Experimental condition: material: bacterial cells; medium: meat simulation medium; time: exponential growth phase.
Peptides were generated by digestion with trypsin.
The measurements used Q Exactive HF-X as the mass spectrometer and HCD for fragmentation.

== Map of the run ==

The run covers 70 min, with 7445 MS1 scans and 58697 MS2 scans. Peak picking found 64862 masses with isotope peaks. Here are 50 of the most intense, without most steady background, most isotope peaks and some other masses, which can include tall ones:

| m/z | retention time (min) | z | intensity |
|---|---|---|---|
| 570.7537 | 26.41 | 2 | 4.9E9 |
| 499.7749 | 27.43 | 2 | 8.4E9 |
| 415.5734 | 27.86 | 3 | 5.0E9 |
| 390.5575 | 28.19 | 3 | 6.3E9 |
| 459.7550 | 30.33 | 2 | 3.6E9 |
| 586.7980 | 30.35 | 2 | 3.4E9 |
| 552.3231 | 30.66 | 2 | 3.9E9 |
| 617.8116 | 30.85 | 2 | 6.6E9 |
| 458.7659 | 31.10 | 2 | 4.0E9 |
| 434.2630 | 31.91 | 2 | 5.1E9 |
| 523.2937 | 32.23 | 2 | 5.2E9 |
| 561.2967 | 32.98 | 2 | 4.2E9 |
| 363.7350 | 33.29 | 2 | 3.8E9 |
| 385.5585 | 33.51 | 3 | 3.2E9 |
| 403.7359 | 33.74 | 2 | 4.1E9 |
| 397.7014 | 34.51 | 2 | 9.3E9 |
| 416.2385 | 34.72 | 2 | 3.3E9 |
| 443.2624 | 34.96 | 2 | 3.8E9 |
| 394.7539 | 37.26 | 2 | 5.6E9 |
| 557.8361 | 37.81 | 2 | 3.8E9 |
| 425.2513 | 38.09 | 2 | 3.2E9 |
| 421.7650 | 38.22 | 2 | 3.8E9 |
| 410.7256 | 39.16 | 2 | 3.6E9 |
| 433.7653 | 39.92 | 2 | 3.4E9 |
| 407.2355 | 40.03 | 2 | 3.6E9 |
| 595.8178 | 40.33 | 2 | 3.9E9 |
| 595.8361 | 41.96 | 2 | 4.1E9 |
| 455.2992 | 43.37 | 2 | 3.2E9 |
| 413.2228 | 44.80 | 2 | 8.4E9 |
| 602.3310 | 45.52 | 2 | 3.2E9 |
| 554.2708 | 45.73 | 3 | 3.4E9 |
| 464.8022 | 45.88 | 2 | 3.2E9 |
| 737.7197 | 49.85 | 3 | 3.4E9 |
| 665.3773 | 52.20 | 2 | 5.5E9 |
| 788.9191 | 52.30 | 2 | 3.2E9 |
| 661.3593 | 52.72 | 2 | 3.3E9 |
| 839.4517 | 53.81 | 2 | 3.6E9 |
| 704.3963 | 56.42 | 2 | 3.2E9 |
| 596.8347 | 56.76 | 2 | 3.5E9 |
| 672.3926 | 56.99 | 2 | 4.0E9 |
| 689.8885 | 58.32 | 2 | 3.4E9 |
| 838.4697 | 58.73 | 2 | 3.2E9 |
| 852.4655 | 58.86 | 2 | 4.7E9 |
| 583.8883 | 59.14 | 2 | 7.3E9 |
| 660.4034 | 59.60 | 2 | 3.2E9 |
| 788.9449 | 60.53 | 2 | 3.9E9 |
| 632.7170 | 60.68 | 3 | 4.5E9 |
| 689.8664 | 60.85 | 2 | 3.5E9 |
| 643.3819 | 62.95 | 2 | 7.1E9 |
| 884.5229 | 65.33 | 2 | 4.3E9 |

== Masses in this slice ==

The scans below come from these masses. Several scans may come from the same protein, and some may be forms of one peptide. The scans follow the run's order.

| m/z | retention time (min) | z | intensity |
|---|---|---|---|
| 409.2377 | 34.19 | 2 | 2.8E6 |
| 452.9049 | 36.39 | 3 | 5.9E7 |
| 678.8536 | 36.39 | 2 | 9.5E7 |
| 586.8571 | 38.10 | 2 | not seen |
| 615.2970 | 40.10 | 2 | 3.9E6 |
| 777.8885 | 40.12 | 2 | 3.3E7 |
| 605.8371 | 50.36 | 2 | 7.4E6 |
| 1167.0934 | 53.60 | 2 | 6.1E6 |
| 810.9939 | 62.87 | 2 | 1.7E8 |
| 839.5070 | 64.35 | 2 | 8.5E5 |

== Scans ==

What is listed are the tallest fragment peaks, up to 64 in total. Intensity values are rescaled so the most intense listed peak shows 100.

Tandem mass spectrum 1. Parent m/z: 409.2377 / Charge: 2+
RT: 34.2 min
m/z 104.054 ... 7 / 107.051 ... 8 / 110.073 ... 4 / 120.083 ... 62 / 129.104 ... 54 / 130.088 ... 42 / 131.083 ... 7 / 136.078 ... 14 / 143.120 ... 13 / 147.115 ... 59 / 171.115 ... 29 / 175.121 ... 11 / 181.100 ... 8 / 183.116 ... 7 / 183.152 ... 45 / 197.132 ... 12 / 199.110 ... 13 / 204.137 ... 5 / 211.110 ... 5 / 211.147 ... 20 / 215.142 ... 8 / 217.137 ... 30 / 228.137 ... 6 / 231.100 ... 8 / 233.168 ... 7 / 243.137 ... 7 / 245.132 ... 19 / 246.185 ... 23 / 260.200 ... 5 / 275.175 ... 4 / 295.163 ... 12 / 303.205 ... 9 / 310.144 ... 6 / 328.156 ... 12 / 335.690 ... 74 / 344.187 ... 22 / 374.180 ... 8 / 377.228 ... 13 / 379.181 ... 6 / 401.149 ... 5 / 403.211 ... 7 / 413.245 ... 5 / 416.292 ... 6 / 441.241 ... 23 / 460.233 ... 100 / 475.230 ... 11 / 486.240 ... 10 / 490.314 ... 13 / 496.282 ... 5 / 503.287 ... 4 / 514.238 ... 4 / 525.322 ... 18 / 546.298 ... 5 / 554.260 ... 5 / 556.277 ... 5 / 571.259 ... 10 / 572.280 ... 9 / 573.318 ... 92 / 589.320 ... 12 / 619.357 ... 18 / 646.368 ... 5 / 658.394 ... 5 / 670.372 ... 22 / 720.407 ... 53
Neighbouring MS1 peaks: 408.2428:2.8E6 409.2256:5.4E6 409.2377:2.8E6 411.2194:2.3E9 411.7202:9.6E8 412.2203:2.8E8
Hits:
#1 PTELMVK, probability 90%
Source protein: Putative transaldolase (BTBSAS_120033, A0A2X0QHE5)
Fragment assignments: 104.054 = immonium M, 129.104 = y1-H2O, 130.088 = y1-NH3, 147.115 = y1, 171.115 = a2, 181.100 = b2-H2O, 199.110 = b2, 246.185 = y2, 310.144 = b3-H2O, 328.156 = b3, 344.187 = internal TEL, 374.180 = internal ELM, 377.228 = y3, 413.245 = a4, 441.241 = b4, 475.230 = internal TELM, 490.314 = y4, 572.280 = b5, 619.357 = y5, 720.407 = y6

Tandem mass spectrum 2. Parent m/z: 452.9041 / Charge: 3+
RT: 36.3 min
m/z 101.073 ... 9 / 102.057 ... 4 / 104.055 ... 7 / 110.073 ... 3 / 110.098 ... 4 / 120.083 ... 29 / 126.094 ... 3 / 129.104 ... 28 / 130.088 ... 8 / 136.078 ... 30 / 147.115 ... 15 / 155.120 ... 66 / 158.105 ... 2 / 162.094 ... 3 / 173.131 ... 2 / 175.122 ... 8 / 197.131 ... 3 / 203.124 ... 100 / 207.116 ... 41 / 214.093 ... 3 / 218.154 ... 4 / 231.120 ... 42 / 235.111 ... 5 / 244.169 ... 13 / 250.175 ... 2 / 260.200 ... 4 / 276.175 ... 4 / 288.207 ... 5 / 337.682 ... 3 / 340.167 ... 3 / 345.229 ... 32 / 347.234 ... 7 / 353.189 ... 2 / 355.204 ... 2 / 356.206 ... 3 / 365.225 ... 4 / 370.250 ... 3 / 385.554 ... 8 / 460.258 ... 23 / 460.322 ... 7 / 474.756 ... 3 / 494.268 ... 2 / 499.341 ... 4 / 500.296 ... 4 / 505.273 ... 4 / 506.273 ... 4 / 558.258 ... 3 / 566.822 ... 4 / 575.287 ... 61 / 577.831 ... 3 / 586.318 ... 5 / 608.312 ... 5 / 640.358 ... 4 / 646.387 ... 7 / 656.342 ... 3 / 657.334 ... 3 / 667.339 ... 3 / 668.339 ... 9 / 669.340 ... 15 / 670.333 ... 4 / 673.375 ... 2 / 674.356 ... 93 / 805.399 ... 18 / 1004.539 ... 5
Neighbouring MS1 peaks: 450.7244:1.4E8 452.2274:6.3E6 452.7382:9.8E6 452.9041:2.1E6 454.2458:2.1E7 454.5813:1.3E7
Hits:
#1 KAGITDYNEFAK, probability 90%
Source protein: Putative transaldolase (BTBSAS_120033, A0A2X0QHE5)
Fragment assignments: 102.057 = immonium E, 120.083 = immonium F, 129.104 = y1-H2O, 130.088 = y1-NH3, 136.078 = immonium Y, 147.115 = y1, 218.154 = y2, 365.225 = y3, 370.250 = b4, 494.268 = y4, 608.312 = y5

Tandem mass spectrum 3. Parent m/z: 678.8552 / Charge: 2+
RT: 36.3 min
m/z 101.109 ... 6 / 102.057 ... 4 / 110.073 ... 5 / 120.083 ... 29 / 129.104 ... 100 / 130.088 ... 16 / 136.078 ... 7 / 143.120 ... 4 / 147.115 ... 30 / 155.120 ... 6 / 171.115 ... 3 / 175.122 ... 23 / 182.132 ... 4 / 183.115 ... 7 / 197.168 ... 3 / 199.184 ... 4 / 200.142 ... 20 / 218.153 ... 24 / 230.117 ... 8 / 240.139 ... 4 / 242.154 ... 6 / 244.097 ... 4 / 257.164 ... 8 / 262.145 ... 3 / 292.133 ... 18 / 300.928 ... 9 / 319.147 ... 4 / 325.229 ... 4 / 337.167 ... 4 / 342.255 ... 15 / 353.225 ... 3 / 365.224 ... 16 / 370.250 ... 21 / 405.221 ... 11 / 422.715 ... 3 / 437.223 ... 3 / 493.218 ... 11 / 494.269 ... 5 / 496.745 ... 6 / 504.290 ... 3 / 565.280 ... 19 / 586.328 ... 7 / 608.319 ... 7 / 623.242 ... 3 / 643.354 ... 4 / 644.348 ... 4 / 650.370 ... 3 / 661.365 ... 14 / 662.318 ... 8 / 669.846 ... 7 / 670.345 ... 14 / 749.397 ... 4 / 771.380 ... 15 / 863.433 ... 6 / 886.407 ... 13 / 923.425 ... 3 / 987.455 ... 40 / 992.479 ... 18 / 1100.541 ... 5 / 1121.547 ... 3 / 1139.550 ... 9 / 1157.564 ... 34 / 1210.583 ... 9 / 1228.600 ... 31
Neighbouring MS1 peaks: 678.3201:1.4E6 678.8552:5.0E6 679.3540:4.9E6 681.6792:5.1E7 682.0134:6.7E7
The same neutral mass as scan 2, at another charge and at about the same time. The peaks in common include scan 2's b4, y1, y2, y3 and y4.
Hits:
#1 KAGITDYNEFAK, probability 99%
Source protein: Putative transaldolase (BTBSAS_120033, A0A2X0QHE5)
Fragment assignments: 101.109 = a1, 102.057 = immonium E, 120.083 = immonium F, 129.104 = y1-H2O, 130.088 = y1-NH3, 136.078 = immonium Y, 143.120 = internal GI-CO, 147.115 = y1, 171.115 = internal GI, 182.132 = b2-H2O, 183.115 = b2-NH3, 200.142 = b2, 218.153 = y2, 240.139 = b3-NH3, 242.154 = internal AGI, 244.097 = internal NE, 257.164 = b3, 342.255 = a4, 353.225 = b4-NH3, 365.224 = y3, 370.250 = b4, 494.269 = y4, 496.745 = b9^2, 586.328 = b6, 669.846 = precursor-H2O^2, 670.345 = precursor-NH3^2, 749.397 = b7, 771.380 = y6, 863.433 = b8, 886.407 = y7, 987.455 = y8, 992.479 = b9, 1100.541 = y9, 1121.547 = b10-H2O, 1139.550 = b10, 1157.564 = y10, 1210.583 = b11, 1228.600 = y11

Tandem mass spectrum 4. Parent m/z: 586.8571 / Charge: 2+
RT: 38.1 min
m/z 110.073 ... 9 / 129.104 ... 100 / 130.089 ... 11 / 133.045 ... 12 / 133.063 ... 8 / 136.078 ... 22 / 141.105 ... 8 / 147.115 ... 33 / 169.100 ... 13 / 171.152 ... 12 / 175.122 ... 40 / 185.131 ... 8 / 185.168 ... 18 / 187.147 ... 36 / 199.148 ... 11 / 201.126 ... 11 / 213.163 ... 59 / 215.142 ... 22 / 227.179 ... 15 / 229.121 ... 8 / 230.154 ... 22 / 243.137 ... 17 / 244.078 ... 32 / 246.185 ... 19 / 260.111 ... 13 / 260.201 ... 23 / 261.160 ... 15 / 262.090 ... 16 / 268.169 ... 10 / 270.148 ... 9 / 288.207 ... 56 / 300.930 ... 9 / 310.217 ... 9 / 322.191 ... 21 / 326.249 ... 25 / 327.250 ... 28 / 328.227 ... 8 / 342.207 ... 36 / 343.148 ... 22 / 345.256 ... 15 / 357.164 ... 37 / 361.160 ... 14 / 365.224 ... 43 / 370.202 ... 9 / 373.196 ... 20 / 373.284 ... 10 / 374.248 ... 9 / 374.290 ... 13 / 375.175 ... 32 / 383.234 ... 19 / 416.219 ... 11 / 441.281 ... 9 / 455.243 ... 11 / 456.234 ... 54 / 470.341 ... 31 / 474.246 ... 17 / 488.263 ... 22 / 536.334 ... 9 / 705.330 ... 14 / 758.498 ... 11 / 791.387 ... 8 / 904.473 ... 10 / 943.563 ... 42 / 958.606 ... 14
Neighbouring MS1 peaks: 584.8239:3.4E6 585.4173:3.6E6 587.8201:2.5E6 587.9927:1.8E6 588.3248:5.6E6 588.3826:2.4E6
Hits:
#1 TKGESSIPLIK, probability 90%
Source protein: Putative transaldolase (BTBSAS_120033, A0A2X0QHE5)
Fragment assignments: 129.104 = y1-H2O, 130.089 = y1-NH3, 147.115 = y1, 230.154 = b2, 260.201 = y2, 270.148 = b3-NH3, 373.284 = y3, 416.219 = b4, 470.341 = y4, 536.334 = y10^2, 943.563 = y9

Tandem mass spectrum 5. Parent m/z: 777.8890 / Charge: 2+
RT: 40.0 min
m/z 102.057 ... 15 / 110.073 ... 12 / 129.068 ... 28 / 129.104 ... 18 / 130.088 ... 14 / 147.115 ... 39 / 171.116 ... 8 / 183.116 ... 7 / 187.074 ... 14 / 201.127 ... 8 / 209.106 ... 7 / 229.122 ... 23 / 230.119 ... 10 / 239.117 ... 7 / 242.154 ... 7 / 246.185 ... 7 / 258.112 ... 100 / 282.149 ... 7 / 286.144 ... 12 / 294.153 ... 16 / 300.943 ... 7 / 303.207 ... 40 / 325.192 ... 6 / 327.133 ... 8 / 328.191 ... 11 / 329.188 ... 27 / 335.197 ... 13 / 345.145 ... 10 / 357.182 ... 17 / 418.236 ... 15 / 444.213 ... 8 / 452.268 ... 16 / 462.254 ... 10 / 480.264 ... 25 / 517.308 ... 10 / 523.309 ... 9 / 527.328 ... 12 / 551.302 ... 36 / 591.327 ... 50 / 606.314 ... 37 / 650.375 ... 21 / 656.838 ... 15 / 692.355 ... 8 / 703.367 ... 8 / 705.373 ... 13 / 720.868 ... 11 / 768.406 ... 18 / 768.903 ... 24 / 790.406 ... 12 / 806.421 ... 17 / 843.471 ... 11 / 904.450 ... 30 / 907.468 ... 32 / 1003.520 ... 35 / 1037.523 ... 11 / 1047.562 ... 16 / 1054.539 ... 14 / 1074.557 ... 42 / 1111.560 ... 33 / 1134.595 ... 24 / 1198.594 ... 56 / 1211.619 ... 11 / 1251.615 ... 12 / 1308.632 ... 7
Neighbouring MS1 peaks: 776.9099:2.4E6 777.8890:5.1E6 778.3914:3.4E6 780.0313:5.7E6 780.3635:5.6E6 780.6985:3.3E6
Hits:
#1 AGEVSGFTTNPSLM(+15.99)K, probability 99%
Source protein: Putative transaldolase (BTBSAS_120033, A0A2X0QHE5)
Fragment assignments: 102.057 = immonium E, 129.068 = b2, 129.104 = y1-H2O, 130.088 = y1-NH3, 147.115 = y1, 230.119 = a3, 258.112 = b3, 286.144 = internal GEV, 294.153 = y2, 329.188 = a4, 357.182 = b4, 444.213 = b5, 527.328 = y5-CH4SO, 591.327 = y5, 705.373 = y6, 806.421 = y7, 843.471 = y8-CH4SO, 907.468 = y8, 1047.562 = y10-CH4SO, 1054.539 = y9, 1111.560 = y10, 1134.595 = y11-CH4SO, 1198.594 = y11

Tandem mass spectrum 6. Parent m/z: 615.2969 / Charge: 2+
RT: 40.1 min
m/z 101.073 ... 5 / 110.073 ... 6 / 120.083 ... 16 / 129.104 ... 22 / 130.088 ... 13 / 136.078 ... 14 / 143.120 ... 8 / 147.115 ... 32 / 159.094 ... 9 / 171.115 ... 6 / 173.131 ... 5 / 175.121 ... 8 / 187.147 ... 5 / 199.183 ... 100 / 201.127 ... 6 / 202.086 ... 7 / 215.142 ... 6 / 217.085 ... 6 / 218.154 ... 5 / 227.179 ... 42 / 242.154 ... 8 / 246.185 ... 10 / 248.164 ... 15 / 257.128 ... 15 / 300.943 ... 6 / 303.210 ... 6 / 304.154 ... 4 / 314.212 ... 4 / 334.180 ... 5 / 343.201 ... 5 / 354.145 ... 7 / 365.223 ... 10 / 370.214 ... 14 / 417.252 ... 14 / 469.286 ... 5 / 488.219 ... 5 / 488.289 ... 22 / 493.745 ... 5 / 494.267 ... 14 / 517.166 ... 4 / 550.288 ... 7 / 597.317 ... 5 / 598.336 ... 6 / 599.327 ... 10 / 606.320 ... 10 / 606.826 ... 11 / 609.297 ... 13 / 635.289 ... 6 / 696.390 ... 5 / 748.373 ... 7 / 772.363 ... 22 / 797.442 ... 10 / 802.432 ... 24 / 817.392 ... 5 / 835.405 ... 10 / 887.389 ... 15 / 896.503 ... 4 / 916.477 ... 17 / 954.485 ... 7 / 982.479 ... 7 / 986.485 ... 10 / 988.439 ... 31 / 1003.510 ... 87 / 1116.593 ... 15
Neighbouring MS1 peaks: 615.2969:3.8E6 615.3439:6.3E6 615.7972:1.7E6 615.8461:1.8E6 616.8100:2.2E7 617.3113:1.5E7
Relative to scan 2, this peptide measures about 127.11 Da lighter. Shared peaks include scan 2's y1, y2, y3 and y4.
Hits:
#1 AGITDYN(+0.98)EFAK, probability 99%
Source protein: Putative transaldolase (BTBSAS_120033, A0A2X0QHE5)
Fragment assignments: 101.073 = a2, 120.083 = immonium F, 129.104 = y1-H2O, 130.088 = y1-NH3, 136.078 = immonium Y, 147.115 = y1, 201.127 = y2-NH3, 218.154 = y2, 242.154 = b3, 343.201 = b4, 365.223 = y3, 494.267 = y4, 609.297 = y5, 772.363 = y6, 887.389 = y7, 988.439 = y8

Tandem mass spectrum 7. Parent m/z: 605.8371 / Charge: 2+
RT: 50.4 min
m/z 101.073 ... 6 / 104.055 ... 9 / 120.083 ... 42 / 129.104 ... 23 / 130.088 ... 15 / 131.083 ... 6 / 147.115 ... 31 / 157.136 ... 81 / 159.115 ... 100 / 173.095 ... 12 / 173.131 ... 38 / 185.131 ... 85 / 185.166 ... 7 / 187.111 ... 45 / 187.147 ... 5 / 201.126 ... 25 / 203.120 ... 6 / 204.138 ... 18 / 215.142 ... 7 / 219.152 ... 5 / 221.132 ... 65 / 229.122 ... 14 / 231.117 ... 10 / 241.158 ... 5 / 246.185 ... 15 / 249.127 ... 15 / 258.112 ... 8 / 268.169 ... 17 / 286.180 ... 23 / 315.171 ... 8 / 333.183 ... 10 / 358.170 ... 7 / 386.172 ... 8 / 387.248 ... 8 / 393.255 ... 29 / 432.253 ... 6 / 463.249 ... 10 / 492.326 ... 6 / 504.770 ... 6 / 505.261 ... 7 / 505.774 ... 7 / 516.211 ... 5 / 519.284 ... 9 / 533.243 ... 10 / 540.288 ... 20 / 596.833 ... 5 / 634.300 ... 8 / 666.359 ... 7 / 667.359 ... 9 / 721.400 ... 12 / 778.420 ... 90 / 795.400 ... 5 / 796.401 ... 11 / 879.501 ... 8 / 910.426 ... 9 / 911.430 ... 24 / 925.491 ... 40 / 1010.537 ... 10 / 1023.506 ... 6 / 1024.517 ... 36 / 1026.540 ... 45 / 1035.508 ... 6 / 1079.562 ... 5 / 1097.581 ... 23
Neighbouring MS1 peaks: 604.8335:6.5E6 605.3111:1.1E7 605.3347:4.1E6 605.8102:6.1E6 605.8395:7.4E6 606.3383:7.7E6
Hits:
#1 IATFGDNVFVK, probability 99%
Source protein: Putative transaldolase (BTBSAS_120033, A0A2X0QHE5)
Fragment assignments: 120.083 = immonium F, 129.104 = y1-H2O, 130.088 = y1-NH3, 147.115 = y1, 157.136 = a2, 173.095 = internal AT, 185.131 = b2, 221.132 = internal TF-CO, 231.117 = internal TF-H2O, 246.185 = y2, 249.127 = internal TF, 268.169 = b3-H2O, 286.180 = b3, 386.172 = internal GDNV, 393.255 = y3, 463.249 = y8^2, 492.326 = y4, 504.770 = y9-H2O^2, 505.261 = y9-NH3^2, 540.288 = y10-H2O^2, 596.833 = precursor-H2O^2, 721.400 = y6, 778.420 = y7, 925.491 = y8, 1026.540 = y9, 1079.562 = y10-H2O, 1097.581 = y10
Looks chimeric with: SVLDEFSVEGK (2+), giving 187.111 = b2, 204.138 = y2, 333.183 = y3, 432.253 = y4, 519.284 = y5, 666.359 = y6, 795.400 = y7, 910.426 = y8

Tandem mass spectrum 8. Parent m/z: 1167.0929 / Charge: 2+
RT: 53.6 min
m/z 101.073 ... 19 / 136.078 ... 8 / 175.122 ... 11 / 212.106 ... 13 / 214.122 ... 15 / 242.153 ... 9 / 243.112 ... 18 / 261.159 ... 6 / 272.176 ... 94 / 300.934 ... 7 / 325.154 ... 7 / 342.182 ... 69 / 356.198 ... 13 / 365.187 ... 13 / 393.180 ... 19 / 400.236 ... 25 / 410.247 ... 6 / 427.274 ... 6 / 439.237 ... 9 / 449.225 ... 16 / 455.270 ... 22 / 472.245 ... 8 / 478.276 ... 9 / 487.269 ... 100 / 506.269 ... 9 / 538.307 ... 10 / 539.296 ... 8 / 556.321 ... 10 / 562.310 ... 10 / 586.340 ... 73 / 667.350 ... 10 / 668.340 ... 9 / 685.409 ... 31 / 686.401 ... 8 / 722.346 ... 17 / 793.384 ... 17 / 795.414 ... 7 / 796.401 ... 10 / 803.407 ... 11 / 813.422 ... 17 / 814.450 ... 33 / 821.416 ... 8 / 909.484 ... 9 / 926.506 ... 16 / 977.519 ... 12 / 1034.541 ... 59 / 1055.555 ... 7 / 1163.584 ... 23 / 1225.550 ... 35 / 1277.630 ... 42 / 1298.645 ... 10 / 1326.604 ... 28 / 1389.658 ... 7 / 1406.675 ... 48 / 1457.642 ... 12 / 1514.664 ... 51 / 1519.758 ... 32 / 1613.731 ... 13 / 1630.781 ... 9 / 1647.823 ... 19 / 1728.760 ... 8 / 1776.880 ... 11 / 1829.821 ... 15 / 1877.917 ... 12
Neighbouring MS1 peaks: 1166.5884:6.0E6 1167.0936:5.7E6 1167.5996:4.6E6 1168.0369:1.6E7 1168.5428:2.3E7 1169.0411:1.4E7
Hits:
#1 VNQLTEQLENEGYEVVSQPR as its M+1 isotope, probability 99%
Source protein: Glyoxalase (yyaH, A0A1D2LC77)
Fragment assignments: 101.073 = immonium Q, 136.078 = immonium Y, 175.122 = y1, 214.122 = b2, 242.153 = internal QL, 243.112 = internal NQ, 272.176 = y2, 325.154 = b3-NH3, 342.182 = b3, 356.198 = internal NQL, 400.236 = y3, 427.274 = a4, 455.270 = b4, 472.245 = internal QLTE, 487.269 = y4, 538.307 = b5-H2O, 539.296 = b5-NH3, 556.321 = b5, 586.340 = y5, 667.350 = b6-H2O, 668.340 = b6-NH3, 685.409 = y6, 795.414 = b7-H2O, 796.401 = b7-NH3, 813.422 = b7, 814.450 = y7, 909.484 = b8-NH3, 926.506 = b8, 977.519 = y8, 1034.541 = y9, 1055.555 = b9, 1163.584 = y10, 1277.630 = y11, 1298.645 = b11, 1389.658 = y12-NH3, 1406.675 = y12, 1519.758 = y13, 1630.781 = y14-NH3, 1647.823 = y14, 1776.880 = y15, 1877.917 = y16

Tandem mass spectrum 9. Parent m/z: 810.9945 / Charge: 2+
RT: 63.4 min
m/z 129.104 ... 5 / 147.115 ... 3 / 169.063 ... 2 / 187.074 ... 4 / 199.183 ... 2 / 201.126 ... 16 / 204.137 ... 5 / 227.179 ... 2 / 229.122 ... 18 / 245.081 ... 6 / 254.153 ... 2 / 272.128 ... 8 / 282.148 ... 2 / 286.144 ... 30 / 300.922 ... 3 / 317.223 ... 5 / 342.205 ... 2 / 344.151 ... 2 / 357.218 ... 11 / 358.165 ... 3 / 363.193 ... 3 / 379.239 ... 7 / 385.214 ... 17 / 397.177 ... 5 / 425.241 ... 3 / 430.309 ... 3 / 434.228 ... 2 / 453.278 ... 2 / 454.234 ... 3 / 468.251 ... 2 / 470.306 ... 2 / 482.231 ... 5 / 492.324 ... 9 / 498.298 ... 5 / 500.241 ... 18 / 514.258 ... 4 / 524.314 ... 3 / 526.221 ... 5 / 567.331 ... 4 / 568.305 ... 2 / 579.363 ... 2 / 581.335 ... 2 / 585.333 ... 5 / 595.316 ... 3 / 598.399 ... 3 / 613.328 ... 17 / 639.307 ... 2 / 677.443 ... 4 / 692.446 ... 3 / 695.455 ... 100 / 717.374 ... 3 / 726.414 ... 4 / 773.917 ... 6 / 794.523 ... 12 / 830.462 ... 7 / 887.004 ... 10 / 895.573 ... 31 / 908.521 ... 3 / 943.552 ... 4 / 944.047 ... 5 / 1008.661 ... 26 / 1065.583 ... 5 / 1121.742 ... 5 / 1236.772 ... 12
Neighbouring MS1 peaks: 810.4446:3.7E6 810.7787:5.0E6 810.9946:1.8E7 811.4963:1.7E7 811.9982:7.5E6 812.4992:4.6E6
Hits:
#1 DIGVDIITVPPAIIGK, probability 99%
Source protein: Putative transaldolase (BTBSAS_120033, A0A2X0QHE5)
Fragment assignments: 129.104 = y1-H2O, 147.115 = y1, 199.183 = internal II-CO, 201.126 = a2, 204.137 = y2, 227.179 = internal II, 229.122 = b2, 272.128 = internal GVD, 286.144 = b3, 317.223 = y3, 342.205 = internal DII, 357.218 = a4, 379.239 = internal PPAI, 385.214 = b4, 430.309 = y4, 482.231 = b5-H2O, 492.324 = internal PPAII, 500.241 = b5, 585.333 = a6, 595.316 = b6-H2O, 598.399 = y6, 613.328 = b6, 695.455 = y7, 726.414 = b7, 794.523 = y8, 895.573 = y9, 908.521 = b9-H2O, 1008.661 = y10, 1121.742 = y11, 1236.772 = y12

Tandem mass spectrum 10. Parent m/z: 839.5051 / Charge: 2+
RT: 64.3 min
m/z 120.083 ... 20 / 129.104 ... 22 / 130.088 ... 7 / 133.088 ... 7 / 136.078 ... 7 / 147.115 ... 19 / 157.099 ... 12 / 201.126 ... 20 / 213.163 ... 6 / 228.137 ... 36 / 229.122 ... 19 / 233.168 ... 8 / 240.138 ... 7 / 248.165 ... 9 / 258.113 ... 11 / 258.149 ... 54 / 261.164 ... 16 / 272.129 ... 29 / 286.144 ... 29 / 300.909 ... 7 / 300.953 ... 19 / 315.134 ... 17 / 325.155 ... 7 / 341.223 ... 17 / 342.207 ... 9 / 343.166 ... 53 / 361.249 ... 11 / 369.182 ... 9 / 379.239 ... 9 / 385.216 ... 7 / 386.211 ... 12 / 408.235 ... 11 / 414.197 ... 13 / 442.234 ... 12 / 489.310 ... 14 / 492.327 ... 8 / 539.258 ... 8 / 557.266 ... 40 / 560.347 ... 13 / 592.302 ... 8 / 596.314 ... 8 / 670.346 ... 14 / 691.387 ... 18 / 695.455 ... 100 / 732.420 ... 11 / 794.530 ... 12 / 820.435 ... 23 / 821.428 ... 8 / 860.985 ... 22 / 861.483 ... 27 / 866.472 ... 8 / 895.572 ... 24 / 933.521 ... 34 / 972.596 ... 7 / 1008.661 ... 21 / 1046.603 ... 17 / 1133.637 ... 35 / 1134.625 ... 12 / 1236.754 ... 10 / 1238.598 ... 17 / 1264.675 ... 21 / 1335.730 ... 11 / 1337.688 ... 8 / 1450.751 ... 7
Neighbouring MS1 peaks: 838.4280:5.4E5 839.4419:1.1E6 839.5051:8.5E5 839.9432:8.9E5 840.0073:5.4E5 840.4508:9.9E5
Relative to scan 9, the neutral mass is about 57.02 Da heavier. The peaks in common include scan 9's y1, y7, y8, y9 and y10. Shifted by that mass: that scan's b2 to 286.144, b3 to 343.166, b4 to 442.234, b5 to 557.266, b6 to 670.346.
Hits:
#1 (+57.02)-DIGVDIITVPPAIIGK, probability 70%
Source protein: Putative transaldolase (BTBSAS_120033, A0A2X0QHE5), if the peptide is right
Fragment assignments: 129.104 = y1-H2O, 130.088 = y1-NH3, 147.115 = y1, 258.149 = a2, 272.129 = internal GVD, 286.144 = b2, 325.155 = b3-H2O, 342.207 = internal DII, 343.166 = b3, 379.239 = internal PPAI, 385.216 = internal IGVD, 442.234 = b4, 492.327 = internal PPAII, 539.258 = b5-H2O, 557.266 = b5, 670.346 = b6, 695.455 = y7, 794.530 = y8, 866.472 = b8-H2O, 895.572 = y9, 1008.661 = y10

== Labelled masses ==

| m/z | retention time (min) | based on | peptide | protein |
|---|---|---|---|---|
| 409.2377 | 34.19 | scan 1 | PTELMVK | Putative transaldolase (A0A2X0QHE5) |
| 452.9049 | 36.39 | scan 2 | KAGITDYNEFAK | Putative transaldolase (A0A2X0QHE5) |
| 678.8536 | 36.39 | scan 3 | KAGITDYNEFAK | Putative transaldolase (A0A2X0QHE5) |
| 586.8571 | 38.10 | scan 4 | TKGESSIPLIK | Putative transaldolase (A0A2X0QHE5) |
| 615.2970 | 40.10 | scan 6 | AGITDYN(+0.98)EFAK | Putative transaldolase (A0A2X0QHE5) |
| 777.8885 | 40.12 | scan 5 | AGEVSGFTTNPSLM(+15.99)K | Putative transaldolase (A0A2X0QHE5) |
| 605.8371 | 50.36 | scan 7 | IATFGDNVFVK | Putative transaldolase (A0A2X0QHE5) |
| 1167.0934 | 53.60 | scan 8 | VNQLTEQLENEGYEVVSQPR as its M+1 isotope | yyaH |
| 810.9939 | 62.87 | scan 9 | DIGVDIITVPPAIIGK | Putative transaldolase (A0A2X0QHE5) |
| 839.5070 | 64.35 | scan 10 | (+57.02)-DIGVDIITVPPAIIGK (uncertain) | Putative transaldolase (A0A2X0QHE5), if the peptide is right |

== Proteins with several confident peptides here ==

- Scans 1, 2, 3, 4, 5, 6, 7 and 9: 7 peptides of Putative transaldolase (BTBSAS_120033, A0A2X0QHE5). These scans cover residues 23-49, 79-89, 95-105, 154-160 and 189-204 of its 235 residues. Scan 10 may belong here too.